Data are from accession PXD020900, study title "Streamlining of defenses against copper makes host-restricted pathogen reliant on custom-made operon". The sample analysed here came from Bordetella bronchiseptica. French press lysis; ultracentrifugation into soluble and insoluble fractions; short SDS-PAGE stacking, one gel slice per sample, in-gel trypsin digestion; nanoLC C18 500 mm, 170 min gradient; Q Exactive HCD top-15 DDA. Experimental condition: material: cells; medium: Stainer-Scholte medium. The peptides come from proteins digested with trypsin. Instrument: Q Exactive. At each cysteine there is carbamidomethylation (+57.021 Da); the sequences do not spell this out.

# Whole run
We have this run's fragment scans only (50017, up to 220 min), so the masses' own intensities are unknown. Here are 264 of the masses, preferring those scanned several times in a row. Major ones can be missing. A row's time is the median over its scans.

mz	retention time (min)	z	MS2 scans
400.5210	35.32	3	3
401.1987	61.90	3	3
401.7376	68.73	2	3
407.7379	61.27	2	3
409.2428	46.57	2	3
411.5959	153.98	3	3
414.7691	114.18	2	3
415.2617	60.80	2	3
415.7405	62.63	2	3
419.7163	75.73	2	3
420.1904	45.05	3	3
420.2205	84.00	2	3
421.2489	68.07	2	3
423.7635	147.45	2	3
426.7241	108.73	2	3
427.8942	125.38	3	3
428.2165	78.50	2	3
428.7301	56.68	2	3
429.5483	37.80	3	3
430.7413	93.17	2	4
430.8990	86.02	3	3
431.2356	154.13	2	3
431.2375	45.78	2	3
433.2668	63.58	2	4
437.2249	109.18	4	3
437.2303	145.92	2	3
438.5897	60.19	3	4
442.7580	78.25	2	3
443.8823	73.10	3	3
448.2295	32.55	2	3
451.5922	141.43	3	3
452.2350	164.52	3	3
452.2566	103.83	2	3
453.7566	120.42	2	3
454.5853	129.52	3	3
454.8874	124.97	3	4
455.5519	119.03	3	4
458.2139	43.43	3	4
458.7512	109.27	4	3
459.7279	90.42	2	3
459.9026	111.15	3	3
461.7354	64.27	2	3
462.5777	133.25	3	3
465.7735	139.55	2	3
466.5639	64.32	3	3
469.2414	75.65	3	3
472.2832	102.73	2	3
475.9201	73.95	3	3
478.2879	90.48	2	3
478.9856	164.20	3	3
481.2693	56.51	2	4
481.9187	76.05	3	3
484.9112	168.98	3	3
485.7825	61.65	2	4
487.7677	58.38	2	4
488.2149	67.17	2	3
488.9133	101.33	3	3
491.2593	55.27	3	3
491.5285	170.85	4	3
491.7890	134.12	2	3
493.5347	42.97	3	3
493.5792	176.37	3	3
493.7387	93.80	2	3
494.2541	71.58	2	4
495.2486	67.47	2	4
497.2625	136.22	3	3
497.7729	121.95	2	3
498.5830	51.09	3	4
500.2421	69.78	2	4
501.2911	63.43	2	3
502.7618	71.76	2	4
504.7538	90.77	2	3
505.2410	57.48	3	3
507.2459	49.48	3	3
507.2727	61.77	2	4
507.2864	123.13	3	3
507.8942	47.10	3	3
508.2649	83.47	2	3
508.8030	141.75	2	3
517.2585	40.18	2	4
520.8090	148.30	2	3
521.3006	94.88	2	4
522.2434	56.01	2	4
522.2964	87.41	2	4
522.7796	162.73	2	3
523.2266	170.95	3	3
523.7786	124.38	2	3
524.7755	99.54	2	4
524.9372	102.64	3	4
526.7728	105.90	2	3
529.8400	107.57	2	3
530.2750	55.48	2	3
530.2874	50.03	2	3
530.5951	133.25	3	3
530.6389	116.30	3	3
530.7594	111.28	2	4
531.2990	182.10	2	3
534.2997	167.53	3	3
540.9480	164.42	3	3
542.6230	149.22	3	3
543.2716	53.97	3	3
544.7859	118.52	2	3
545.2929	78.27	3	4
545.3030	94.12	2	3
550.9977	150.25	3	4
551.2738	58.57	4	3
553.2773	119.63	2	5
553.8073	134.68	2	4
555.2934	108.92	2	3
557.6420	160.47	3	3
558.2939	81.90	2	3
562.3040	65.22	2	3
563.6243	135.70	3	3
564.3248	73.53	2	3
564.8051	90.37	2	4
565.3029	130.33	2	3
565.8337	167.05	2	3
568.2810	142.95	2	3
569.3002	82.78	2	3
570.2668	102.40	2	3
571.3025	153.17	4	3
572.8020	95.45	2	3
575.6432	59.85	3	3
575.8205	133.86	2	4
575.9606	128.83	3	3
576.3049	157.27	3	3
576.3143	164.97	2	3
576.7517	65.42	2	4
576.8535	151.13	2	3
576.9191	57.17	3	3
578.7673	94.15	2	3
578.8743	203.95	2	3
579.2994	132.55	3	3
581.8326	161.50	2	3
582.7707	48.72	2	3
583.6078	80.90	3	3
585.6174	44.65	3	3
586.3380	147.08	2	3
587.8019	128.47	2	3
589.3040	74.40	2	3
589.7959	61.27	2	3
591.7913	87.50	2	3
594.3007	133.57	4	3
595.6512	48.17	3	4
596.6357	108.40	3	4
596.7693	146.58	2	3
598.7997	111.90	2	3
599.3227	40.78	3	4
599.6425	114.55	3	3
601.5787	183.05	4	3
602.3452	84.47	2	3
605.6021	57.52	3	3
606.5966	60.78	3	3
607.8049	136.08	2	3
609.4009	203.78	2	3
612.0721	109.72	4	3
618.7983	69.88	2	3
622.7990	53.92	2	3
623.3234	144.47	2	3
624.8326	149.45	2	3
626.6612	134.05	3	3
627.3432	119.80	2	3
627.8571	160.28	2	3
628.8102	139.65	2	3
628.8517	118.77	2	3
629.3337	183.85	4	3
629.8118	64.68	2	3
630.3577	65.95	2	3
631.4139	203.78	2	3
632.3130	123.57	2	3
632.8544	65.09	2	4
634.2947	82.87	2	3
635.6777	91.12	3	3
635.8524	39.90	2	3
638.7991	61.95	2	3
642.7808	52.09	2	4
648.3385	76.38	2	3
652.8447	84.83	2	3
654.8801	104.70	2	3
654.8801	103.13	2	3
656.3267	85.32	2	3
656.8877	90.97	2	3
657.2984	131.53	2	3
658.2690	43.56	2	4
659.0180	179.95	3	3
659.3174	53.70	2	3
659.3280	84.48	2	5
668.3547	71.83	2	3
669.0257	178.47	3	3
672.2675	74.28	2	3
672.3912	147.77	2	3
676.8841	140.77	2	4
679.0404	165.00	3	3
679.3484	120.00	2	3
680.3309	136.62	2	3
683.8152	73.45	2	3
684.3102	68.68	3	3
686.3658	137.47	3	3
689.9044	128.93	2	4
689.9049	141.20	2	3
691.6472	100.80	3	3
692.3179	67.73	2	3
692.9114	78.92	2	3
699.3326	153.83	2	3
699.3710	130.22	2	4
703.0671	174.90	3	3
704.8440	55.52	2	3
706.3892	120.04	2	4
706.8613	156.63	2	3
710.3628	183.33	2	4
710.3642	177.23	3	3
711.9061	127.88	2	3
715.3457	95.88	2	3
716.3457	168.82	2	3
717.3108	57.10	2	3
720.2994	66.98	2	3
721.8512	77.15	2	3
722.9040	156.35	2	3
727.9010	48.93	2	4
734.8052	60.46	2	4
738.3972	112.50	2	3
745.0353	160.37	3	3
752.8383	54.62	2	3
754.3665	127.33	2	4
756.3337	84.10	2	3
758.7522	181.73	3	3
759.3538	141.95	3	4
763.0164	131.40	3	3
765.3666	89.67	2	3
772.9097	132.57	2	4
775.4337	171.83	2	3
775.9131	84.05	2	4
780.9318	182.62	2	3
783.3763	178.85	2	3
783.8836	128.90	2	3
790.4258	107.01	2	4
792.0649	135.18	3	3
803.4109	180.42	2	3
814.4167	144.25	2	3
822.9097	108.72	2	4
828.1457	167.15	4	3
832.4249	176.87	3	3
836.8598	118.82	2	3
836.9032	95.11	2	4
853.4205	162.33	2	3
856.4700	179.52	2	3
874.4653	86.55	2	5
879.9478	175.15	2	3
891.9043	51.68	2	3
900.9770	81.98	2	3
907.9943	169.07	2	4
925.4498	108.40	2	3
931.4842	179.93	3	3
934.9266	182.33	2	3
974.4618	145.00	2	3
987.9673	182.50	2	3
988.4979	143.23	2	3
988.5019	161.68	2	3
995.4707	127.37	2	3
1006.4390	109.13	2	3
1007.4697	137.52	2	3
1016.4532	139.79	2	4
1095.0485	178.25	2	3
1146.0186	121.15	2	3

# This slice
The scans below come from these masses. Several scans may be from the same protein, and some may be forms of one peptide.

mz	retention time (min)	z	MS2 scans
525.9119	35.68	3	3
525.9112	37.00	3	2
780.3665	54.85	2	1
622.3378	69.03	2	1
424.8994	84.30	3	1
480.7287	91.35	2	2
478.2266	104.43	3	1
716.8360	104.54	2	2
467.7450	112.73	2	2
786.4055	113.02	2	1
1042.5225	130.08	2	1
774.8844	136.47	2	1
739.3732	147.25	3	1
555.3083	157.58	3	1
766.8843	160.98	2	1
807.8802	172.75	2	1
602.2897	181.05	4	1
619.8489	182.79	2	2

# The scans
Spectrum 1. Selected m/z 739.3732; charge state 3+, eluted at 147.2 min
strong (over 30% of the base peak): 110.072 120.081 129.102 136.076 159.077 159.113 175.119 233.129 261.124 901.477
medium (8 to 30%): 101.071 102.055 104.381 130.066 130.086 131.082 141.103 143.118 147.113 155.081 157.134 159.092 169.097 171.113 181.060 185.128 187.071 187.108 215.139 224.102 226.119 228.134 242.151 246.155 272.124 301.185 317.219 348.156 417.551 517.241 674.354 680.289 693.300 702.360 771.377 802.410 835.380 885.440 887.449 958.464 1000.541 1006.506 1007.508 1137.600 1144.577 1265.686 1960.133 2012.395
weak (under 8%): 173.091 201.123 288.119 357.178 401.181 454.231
Ranked matches:
- SVPYSASSTAQHVVQQELER (prob. 90%)
Ions assigned:
- immonium Q, 101.071
- immonium E, 102.055
- immonium H, 110.072
- immonium Y, 136.076
- a2+, 159.113
- b2-H2O+, 169.097
- y1+, 175.119
- b2+, 187.108
- int PYS, 348.156
- y5+, 674.354
- y6+, 802.410
- y16++, 885.440
- y7+, 901.477
- y17-NH3++, 958.464
- y8+, 1000.541
- y18-H2O++, 1006.506
- y9+, 1137.600

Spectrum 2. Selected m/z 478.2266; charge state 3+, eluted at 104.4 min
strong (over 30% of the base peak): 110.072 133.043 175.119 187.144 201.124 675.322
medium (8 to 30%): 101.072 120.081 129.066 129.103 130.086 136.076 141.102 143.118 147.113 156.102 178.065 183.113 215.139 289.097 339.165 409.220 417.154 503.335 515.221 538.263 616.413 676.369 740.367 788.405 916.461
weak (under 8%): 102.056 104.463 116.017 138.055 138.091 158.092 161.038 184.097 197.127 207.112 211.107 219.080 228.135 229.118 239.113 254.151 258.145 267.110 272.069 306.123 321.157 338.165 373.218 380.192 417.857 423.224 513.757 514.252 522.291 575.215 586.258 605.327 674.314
Ranked matches:
- DLCQQIHEAYR (prob. 99%)
Ions assigned:
- immonium Q, 101.072
- immonium E, 102.056
- immonium H, 110.072
- immonium C(cam), 133.043
- immonium Y, 136.076
- y1-NH3+, 158.092
- y1+, 175.119
- a2+, 201.124
- b2-H2O+, 211.107
- b2+, 229.118
- y2-NH3+, 321.157
- y5++, 338.165
- int IHE, 380.192
- y3+, 409.220
- int CQQ, 417.154
- y8-H2O++, 513.757
- y8-NH3++, 514.252
- y4+, 538.263
- y5+, 675.322
- y6+, 788.405
- y7+, 916.461

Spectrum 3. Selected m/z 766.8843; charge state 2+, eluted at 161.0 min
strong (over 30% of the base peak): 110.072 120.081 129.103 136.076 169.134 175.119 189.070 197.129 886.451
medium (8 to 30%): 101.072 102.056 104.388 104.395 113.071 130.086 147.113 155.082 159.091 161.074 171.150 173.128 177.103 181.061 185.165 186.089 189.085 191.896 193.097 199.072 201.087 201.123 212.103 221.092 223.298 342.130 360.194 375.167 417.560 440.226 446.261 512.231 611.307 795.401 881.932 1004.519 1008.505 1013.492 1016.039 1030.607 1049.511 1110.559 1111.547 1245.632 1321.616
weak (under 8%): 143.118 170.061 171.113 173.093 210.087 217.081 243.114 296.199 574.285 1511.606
Ranked matches:
- GMVPVYPEDVAVEK (prob. 90%)
Ions assigned:
- immonium E, 102.056
- y1-H2O+, 129.103
- y1-NH3+, 130.086
- immonium Y, 136.076
- y1+, 147.113
- a2+, 161.074
- b2+, 189.070
- int VPV, 296.199
- int PED, 342.130
- int PVY, 360.194
- y4+, 446.261
- int PEDVAV, 611.307
- y8+, 886.451
- y9+, 1049.511
- y11+, 1245.632

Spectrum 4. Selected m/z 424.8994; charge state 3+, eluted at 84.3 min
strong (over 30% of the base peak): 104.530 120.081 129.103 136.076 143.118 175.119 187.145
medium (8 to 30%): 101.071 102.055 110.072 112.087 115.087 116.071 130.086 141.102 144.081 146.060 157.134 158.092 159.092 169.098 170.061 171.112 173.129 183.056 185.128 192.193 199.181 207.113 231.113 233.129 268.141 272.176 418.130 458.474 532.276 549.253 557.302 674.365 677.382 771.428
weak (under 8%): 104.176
Ranked matches:
- AVYPAPAWNKR (prob. 60%)
- anything else (prob. 40%)
Ions assigned:
- immonium R-NH3, 112.087
- immonium Y, 136.076
- a2+, 143.118
- y1-NH3+, 158.092
- immonium W, 159.092
- b2+, 171.112
- y1+, 175.119
- y5+, 674.365
- y6+, 771.428

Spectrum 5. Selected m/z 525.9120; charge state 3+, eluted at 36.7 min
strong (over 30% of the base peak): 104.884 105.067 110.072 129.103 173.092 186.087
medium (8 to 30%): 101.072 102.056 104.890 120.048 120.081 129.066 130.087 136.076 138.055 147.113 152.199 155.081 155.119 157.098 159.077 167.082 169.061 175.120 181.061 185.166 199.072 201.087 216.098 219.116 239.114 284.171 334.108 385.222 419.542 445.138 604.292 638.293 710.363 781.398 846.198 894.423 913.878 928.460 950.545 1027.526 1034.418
Ranked matches:
- SQDAM[Oxidation]VFATHSTHK (prob. 99%)
Ions assigned:
- immonium Q, 101.072
- immonium H, 110.072
- immonium F, 120.081
- y1-H2O+, 129.103
- y1-NH3+, 130.087
- y1+, 147.113
- b2-NH3+, 199.072
- b2+, 216.098
- y2+, 284.171
- int DAM[Oxidation], 334.108
- y3+, 385.222
- y6+, 710.363
- y7+, 781.398
- y8+, 928.460
- y9+, 1027.526

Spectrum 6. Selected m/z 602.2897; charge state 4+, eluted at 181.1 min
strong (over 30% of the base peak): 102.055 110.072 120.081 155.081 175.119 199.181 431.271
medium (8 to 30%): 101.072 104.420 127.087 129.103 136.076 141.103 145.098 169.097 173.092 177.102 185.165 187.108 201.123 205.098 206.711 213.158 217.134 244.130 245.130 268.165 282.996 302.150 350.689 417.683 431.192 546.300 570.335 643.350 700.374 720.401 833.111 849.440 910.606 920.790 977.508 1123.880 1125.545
Ranked matches:
- FPGFETYIHGLADEEGPDGAKR (prob. 90%)
Ions assigned:
- immonium E, 102.055
- immonium H, 110.072
- immonium F, 120.081
- immonium Y, 136.076
- y1+, 175.119
- a2+, 217.134
- b2+, 245.130
- b3+, 302.150
- y7++, 350.689
- int PGFE, 431.192
- y4+, 431.271
- y5+, 546.300
- y6+, 643.350
- y7+, 700.374

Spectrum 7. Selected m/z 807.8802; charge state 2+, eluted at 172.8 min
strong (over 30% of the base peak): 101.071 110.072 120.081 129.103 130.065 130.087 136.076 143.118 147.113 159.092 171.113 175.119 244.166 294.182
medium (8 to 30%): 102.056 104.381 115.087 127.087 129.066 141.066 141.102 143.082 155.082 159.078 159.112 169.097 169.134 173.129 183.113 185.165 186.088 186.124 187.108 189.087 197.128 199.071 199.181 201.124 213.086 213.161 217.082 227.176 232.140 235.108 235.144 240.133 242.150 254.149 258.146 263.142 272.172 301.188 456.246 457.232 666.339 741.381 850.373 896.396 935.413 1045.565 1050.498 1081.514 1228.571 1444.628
Ranked matches:
- VASEFGKDDWWFK (prob. 99%)
Ions assigned:
- immonium E, 102.056
- immonium F, 120.081
- y1-H2O+, 129.103
- y1-NH3+, 130.087
- a2+, 143.118
- y1+, 147.113
- immonium W, 159.092
- b2+, 171.113
- b3-H2O+, 240.133
- b3+, 258.146
- y2+, 294.182
- y4+, 666.339
- y6+, 896.396
- y8+, 1081.514
- y9+, 1228.571

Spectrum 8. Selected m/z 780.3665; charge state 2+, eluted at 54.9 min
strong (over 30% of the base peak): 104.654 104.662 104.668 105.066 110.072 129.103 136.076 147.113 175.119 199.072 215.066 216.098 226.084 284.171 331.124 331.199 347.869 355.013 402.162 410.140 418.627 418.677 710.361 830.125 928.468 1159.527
Against scan 5, this peptide measures about 16.00 Da lighter. The peaks in common include that scan's b2+, y1+, y2+, y6+ and y8+.
Ranked matches:
- SQDAMVFATHSTHK (prob. 99%)
Ions assigned:
- immonium H, 110.072
- y1-H2O+, 129.103
- y1+, 147.113
- b2-NH3+, 199.072
- b2+, 216.098
- y2+, 284.171
- b3+, 331.124
- b4+, 402.162
- y6+, 710.361
- y8+, 928.468

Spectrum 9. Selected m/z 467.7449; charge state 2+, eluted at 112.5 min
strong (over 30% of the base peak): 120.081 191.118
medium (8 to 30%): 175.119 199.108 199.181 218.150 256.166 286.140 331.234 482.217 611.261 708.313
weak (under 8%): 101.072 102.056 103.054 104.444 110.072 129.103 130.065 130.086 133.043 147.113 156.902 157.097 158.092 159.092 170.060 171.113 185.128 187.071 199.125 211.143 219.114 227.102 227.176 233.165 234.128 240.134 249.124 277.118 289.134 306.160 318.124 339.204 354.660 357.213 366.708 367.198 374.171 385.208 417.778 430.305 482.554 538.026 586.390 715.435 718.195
Ranked matches:
- ILPEFCR (prob. 90%)
Ions assigned:
- immonium E, 102.056
- immonium F, 120.081
- immonium C(cam), 133.043
- y1-NH3+, 158.092
- y1+, 175.119
- int PE-CO, 199.108
- a2+, 199.181
- int LP, 211.143
- int PE, 227.102
- b2+, 227.176
- int EF-CO, 249.124
- int EF, 277.118
- y2-NH3+, 318.124
- y5++, 354.660
- int PEF, 374.171
- y3+, 482.217
- y4+, 611.261
- y5+, 708.313

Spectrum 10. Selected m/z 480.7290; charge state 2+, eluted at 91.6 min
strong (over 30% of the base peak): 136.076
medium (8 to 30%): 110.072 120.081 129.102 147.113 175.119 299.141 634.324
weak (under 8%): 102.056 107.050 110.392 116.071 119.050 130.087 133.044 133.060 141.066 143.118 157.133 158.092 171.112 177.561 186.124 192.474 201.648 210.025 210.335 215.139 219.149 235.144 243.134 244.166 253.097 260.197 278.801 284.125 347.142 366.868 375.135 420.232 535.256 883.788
Ranked matches:
- YYVDCLK (prob. 99%)
Ions assigned:
- y1-H2O+, 129.102
- y1-NH3+, 130.087
- immonium C(cam), 133.044
- immonium Y, 136.076
- y1+, 147.113
- y2+, 260.197
- a2+, 299.141
- int VDC, 375.135
- y3+, 420.232
- y4+, 535.256
- y5+, 634.324

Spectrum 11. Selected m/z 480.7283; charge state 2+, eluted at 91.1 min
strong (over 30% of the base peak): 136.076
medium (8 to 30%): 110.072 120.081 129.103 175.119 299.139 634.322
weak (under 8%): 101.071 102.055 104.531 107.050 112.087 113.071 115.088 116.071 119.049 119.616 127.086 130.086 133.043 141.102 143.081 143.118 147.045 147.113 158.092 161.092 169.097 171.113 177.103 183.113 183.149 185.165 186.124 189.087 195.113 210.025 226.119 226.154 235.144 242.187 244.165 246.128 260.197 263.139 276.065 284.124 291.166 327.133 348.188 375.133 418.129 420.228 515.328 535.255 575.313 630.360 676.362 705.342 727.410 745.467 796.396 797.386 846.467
The same precursor as scan 10. Recurring here: that scan's y1+, y2+, y3+, y4+ and y5+.
Ranked matches:
- YYVDCLK (prob. 99%)
Ions assigned:
- y1-H2O+, 129.103
- y1-NH3+, 130.086
- immonium C(cam), 133.043
- immonium Y, 136.076
- y1+, 147.113
- int YV-CO, 235.144
- y2-H2O+, 242.187
- y2+, 260.197
- int YV, 263.139
- int DC, 276.065
- a2+, 299.139
- b2+, 327.133
- int VDC, 375.133
- y3+, 420.228
- y4+, 535.255
- y5+, 634.322
- y6+, 797.386

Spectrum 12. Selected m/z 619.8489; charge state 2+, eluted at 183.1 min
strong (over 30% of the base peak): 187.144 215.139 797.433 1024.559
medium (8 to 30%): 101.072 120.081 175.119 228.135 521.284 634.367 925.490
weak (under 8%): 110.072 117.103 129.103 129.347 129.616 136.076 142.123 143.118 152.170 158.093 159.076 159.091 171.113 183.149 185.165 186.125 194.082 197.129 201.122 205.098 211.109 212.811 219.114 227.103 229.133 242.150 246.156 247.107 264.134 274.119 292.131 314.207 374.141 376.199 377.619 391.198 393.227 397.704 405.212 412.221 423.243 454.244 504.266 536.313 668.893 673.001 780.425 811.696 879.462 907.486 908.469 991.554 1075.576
Ranked matches:
- TIVQYLQFAR (prob. 99%)
Ions assigned:
- immonium Q, 101.072
- immonium F, 120.081
- immonium Y, 136.076
- y1-NH3+, 158.093
- y1+, 175.119
- a2+, 187.144
- b2-H2O+, 197.129
- b2+, 215.139
- int FA, 219.114
- int VQ, 228.135
- y2-NH3+, 229.133
- int LQ, 242.150
- y2+, 246.156
- int QY-CO, 264.134
- int QY, 292.131
- b3+, 314.207
- y3-NH3+, 376.199
- int VQY, 391.198
- y3+, 393.227
- int QYL, 405.212
- y4+, 521.284
- y5+, 634.367
- y6+, 797.433
- y7-NH3+, 908.469
- y7+, 925.490
- y8+, 1024.559

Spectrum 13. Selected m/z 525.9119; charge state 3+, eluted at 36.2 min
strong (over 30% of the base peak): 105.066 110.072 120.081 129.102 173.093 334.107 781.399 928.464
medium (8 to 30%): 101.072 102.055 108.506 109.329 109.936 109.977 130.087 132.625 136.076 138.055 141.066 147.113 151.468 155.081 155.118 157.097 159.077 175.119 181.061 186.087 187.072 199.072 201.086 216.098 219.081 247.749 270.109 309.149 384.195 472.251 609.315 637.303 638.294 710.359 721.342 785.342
Same precursor as scan 5. Recurring here: scan 5's b2+, y1+, y6+, y7+ and y8+.
Ranked matches:
- SQDAM[Oxidation]VFATHSTHK (prob. 99%)
Ions assigned:
- immonium Q, 101.072
- immonium H, 110.072
- immonium F, 120.081
- y1-H2O+, 129.102
- y1-NH3+, 130.087
- y1+, 147.113
- b2-NH3+, 199.072
- b2+, 216.098
- int DAM[Oxidation], 334.107
- y4+, 472.251
- y5+, 609.315
- y6+, 710.359
- y7+, 781.399
- y8+, 928.464

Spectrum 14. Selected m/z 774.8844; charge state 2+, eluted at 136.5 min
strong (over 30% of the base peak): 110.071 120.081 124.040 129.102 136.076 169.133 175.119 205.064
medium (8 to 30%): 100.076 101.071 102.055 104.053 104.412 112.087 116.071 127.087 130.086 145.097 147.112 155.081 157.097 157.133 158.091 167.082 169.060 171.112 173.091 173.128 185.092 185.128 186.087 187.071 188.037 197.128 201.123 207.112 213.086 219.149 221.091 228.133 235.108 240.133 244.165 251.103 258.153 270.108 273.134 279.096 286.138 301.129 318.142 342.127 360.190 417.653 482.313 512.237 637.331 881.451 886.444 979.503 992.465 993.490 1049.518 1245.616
Compared with scan 3, the neutral mass is about 16.00 Da heavier. Shared peaks include that scan's y1+, y8+, y9+ and y11+. Moved by the same mass: that scan's b2+ to 205.064.
Ranked matches:
- GM[Oxidation]VPVYPEDVAVEK (prob. 70%)
- anything else (prob. 30%)
Ions assigned:
- immonium E, 102.055
- immonium M, 104.053
- y1-H2O+, 129.102
- y1-NH3+, 130.086
- immonium Y, 136.076
- y1+, 147.112
- b2+, 205.064
- b3-CH4SO+, 240.133
- int DVA, 286.138
- int PED, 342.127
- int PVY, 360.190
- int PEDVA, 512.237
- y8+, 886.444
- y9+, 1049.518
- y11+, 1245.616

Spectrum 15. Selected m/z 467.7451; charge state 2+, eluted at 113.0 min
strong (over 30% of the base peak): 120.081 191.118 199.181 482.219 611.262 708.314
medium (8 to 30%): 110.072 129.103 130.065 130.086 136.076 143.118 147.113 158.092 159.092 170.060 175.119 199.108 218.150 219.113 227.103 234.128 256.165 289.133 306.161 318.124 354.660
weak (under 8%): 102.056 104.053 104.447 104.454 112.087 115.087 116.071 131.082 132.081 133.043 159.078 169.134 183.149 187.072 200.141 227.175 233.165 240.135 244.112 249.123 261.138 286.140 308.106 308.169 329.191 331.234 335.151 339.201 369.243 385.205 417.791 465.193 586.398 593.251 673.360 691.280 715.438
Same precursor as scan 9. The peaks in common include that scan's b2+, y1+, y3+, y4+, y5+ and y5++.
Ranked matches:
- ILPEFCR (prob. 99%)
Ions assigned:
- immonium E, 102.056
- immonium R-NH3, 112.087
- immonium F, 120.081
- immonium C(cam), 133.043
- y1-NH3+, 158.092
- y1+, 175.119
- int PE-CO, 199.108
- a2+, 199.181
- int PE, 227.103
- b2+, 227.175
- int FC, 308.106
- y2-NH3+, 318.124
- y2+, 335.151
- y5++, 354.660
- y3-NH3+, 465.193
- y3+, 482.219
- y4-H2O+, 593.251
- y4+, 611.262
- y5-NH3+, 691.280
- y5+, 708.314

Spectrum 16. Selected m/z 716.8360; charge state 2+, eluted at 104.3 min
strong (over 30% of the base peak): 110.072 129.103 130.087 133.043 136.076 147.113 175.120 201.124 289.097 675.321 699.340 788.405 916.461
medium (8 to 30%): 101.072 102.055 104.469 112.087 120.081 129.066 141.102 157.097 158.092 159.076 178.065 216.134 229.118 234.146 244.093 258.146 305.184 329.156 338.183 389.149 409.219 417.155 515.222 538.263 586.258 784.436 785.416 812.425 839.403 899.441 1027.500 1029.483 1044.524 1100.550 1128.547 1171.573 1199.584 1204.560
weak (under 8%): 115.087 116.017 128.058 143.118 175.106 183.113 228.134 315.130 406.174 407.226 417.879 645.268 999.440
Same neutral mass as scan 2, in a different charge state and at about the same time. Recurring here: scan 2's b2+, y1+, y3+, y4+, y5+, y6+ and y7+.
Ranked matches:
- DLCQQIHEAYR (prob. 99%)
Ions assigned:
- immonium Q, 101.072
- immonium E, 102.055
- immonium H, 110.072
- immonium R-NH3, 112.087
- immonium C(cam), 133.043
- immonium Y, 136.076
- y1-NH3+, 158.092
- y1+, 175.120
- a2+, 201.124
- b2+, 229.118
- int CQ, 289.097
- y5-H2O++, 329.156
- y2+, 338.183
- b3+, 389.149
- y3+, 409.219
- int CQQ, 417.155
- y4+, 538.263
- b5+, 645.268
- y5+, 675.321
- y6+, 788.405
- y7-NH3+, 899.441
- y7+, 916.461
- y8-NH3+, 1027.500
- y8+, 1044.524
- y9+, 1204.560
Another precursor seems to contribute: RGDADALLCGVASK, charge 2, m/z 716.86; its peaks: y1+ 147.113, y2+ 234.146, y3+ 305.184, b5+ 515.222, b6+ 586.258, b7+ 699.340, b8+ 812.425, b10+ 1029.483, b11+ 1128.547, b12+ 1199.584

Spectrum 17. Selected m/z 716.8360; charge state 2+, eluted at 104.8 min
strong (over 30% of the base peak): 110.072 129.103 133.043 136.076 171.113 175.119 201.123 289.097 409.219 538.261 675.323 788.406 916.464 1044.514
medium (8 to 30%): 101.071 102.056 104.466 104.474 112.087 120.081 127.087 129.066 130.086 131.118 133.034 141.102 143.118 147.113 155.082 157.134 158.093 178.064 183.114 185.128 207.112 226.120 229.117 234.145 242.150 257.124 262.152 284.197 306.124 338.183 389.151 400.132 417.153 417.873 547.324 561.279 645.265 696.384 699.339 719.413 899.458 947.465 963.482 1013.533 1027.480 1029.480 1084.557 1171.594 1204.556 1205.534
The same precursor as scan 16. The peaks in common include scan 16's y2+, y3+, y4+, y5+, y6+, y7+, y8+ and y9+.
Ranked matches:
- DLCQQIHEAYR (prob. 99%)
Ions assigned:
- immonium Q, 101.071
- immonium E, 102.056
- immonium H, 110.072
- immonium R-NH3, 112.087
- immonium C(cam), 133.043
- immonium Y, 136.076
- y1-NH3+, 158.093
- y1+, 175.119
- a2+, 201.123
- b2+, 229.117
- int QI, 242.150
- int QQ, 257.124
- int CQ, 289.097
- y2+, 338.183
- b3+, 389.151
- y3+, 409.219
- int CQQ, 417.153
- y4+, 538.261
- b5+, 645.265
- y5+, 675.323
- y6+, 788.406
- y7+, 916.464
- y8-NH3+, 1027.480
- y8+, 1044.514
- y9+, 1204.556

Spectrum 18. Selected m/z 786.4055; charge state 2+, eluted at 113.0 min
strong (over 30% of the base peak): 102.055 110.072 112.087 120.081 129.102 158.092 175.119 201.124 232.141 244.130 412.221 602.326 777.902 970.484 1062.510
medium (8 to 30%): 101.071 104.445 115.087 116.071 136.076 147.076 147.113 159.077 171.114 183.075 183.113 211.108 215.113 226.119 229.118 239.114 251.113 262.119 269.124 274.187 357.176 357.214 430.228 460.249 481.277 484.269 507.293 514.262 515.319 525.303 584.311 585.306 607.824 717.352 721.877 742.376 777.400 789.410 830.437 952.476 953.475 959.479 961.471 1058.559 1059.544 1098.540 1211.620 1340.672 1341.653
Ranked matches:
- EVERVEIDQLEGR (prob. 99%)
Ions assigned:
- immonium Q, 101.071
- a1+, 102.055
- immonium R-NH3, 112.087
- y1-NH3+, 158.092
- y1+, 175.119
- a2+, 201.124
- b2-H2O+, 211.108
- y2-NH3+, 215.113
- b2+, 229.118
- y2+, 232.141
- int IDQ, 357.176
- b4+, 514.262
- y5-H2O+, 584.311
- y5-NH3+, 585.306
- y5+, 602.326
- y10++, 607.824
- y6+, 717.352
- y12++, 721.877
- b6+, 742.376
- prec-H2O++, 777.400
- prec-H2O++ M+1, 777.902
- y7+, 830.437
- b8-H2O+, 952.476
- y8+, 959.479
- b8+, 970.484
- y9+, 1058.559
- b9+, 1098.540
- b10+, 1211.620
- b11+, 1340.672

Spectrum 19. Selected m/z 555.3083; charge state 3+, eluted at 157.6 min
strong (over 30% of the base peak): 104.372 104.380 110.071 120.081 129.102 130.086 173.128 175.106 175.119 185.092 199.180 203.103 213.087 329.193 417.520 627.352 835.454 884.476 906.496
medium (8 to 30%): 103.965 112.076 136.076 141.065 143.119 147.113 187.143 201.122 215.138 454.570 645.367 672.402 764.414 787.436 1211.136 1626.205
Ranked matches:
- TTLETVLAAHGLQPGR (prob. 90%)
Ions assigned:
- immonium H, 110.071
- a2+, 175.106
- y1+, 175.119
- b2-H2O+, 185.092
- b2+, 203.103
- y3+, 329.193
- y6+, 627.352
- y7+, 764.414
- y8+, 835.454
- y9+, 906.496

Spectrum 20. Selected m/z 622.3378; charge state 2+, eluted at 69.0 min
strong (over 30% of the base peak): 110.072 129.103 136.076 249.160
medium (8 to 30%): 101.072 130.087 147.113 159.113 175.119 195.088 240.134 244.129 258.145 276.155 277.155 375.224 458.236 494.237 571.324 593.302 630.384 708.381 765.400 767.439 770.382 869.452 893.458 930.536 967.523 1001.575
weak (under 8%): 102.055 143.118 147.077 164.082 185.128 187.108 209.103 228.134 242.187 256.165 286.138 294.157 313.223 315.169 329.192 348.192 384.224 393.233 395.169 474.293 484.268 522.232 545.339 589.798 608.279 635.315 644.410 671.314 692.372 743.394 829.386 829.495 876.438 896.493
Ranked matches:
- YLAEHGVVVEK (prob. 99%)
Ions assigned:
- immonium E, 102.055
- immonium H, 110.072
- y1-H2O+, 129.103
- y1-NH3+, 130.087
- immonium Y, 136.076
- y1+, 147.113
- int LA, 185.128
- int HG, 195.088
- a2+, 249.160
- int GVV, 256.165
- y2-H2O+, 258.145
- y2+, 276.155
- b2+, 277.155
- int HGV, 294.157
- b3+, 348.192
- y3+, 375.224
- y7++, 384.224
- int AEHG, 395.169
- y4+, 474.293
- y9++, 484.268
- y6+, 630.384
- b6+, 671.314
- y7+, 767.439
- b7+, 770.382
- b8+, 869.452
- y9+, 967.523

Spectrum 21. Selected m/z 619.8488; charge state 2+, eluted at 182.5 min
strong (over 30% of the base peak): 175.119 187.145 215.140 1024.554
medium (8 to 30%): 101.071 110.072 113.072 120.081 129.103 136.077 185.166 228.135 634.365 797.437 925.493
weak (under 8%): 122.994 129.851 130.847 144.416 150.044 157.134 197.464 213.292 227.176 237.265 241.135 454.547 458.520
The same precursor as scan 12. Shared peaks include scan 12's b2+, y1+, y5+, y6+, y7+ and y8+.
Ranked matches:
- TIVQYLQFAR (prob. 99%)
Ions assigned:
- immonium Q, 101.071
- immonium F, 120.081
- immonium Y, 136.077
- y1+, 175.119
- a2+, 187.145
- b2+, 215.140
- int VQ, 228.135
- y5+, 634.365
- y6+, 797.437
- y7+, 925.493
- y8+, 1024.554

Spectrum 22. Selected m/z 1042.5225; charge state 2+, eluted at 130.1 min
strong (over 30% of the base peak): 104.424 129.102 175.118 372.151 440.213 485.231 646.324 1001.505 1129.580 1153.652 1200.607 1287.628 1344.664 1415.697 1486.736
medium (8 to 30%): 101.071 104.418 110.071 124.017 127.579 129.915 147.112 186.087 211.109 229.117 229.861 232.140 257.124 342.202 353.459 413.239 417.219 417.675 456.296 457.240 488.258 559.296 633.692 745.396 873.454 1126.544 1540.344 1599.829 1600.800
Ranked matches:
- AGQDLLAAGSAQGAQVSAANAGR (prob. 99%)
Ions assigned:
- a2+, 101.071
- y1+, 175.118
- int GQ, 186.087
- int DL, 229.117
- y2+, 232.140
- b3+, 257.124
- int DLL, 342.202
- b4+, 372.151
- int DLLA, 413.239
- y4+, 417.219
- a5+, 457.240
- b5+, 485.231
- y5+, 488.258
- y6+, 559.296
- y7+, 646.324
- y8+, 745.396
- y9+, 873.454
- y11+, 1001.505
- y12+, 1129.580
- y13+, 1200.607
- y14+, 1287.628
- y15+, 1344.664
- y16+, 1415.697
- y17+, 1486.736
- y18+, 1599.829

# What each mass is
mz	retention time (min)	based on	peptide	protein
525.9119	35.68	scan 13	SQDAM[Oxidation]VFATHSTHK	Orn/Lys/Arg decarboxylase, major domain protein (A0ABR4RLS0)
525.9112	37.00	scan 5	SQDAM[Oxidation]VFATHSTHK	Orn/Lys/Arg decarboxylase, major domain protein (A0ABR4RLS0)
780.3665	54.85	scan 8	SQDAMVFATHSTHK	Orn/Lys/Arg decarboxylase, major domain protein (A0ABR4RLS0)
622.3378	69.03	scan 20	YLAEHGVVVEK	Orn/Lys/Arg decarboxylase, major domain protein (A0ABR4RLS0)
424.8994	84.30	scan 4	AVYPAPAWNKR (uncertain)	Periplasmic-binding protein domain protein (A0ABR4RJS6), if the peptide is right
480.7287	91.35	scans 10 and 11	YYVDCLK	Orn/Lys/Arg decarboxylase, major domain protein (A0ABR4RLS0)
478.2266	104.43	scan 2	DLCQQIHEAYR	Orn/Lys/Arg decarboxylase, major domain protein (A0ABR4RLS0)
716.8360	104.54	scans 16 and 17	DLCQQIHEAYR	Orn/Lys/Arg decarboxylase, major domain protein (A0ABR4RLS0)
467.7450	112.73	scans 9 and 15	ILPEFCR	Orn/Lys/Arg decarboxylase, major domain protein (A0ABR4RLS0)
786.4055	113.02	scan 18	EVERVEIDQLEGR	Orn/Lys/Arg decarboxylase, major domain protein (A0ABR4RLS0)
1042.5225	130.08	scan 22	AGQDLLAAGSAQGAQVSAANAGR	TRAP transporter solute receptor, TAXI family (A0ABR4RIV8)
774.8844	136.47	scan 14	GM[Oxidation]VPVYPEDVAVEK (uncertain)	Periplasmic-binding protein domain protein (A0ABR4RJS6), if the peptide is right
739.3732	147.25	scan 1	SVPYSASSTAQHVVQQELER	TRAP transporter solute receptor, TAXI family (A0ABR4RIV8)
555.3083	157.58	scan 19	TTLETVLAAHGLQPGR	TRAP transporter solute receptor, TAXI family (A0ABR4RIV8)
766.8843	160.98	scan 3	GMVPVYPEDVAVEK	Periplasmic-binding protein domain protein (A0ABR4RJS6)
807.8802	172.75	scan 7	VASEFGKDDWWFK	Orn/Lys/Arg decarboxylase, major domain protein (A0ABR4RLS0)
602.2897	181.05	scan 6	FPGFETYIHGLADEEGPDGAKR	Orn/Lys/Arg decarboxylase, major domain protein (A0ABR4RLS0)
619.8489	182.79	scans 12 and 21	TIVQYLQFAR	Orn/Lys/Arg decarboxylase, major domain protein (A0ABR4RLS0)

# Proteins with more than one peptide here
- Scans 1, 19 and 22: 3 peptides of TRAP transporter solute receptor, TAXI family (L490_4093, A0ABR4RIV8). These scans cover residues 171-190, 327-342 and 453-475 of its 501 residues.
- Scans 2, 5, 6, 7, 8, 9, 10, 11, 12, 13, 15, 16, 17, 18, 20 and 21: 9 peptides of Orn/Lys/Arg decarboxylase, major domain protein (L490_0597, A0ABR4RLS0). These scans cover residues 384-397, 476-488, 558-568, 610-616, 628-638, 671-683, 708-717 and 723-751 of its 756 residues.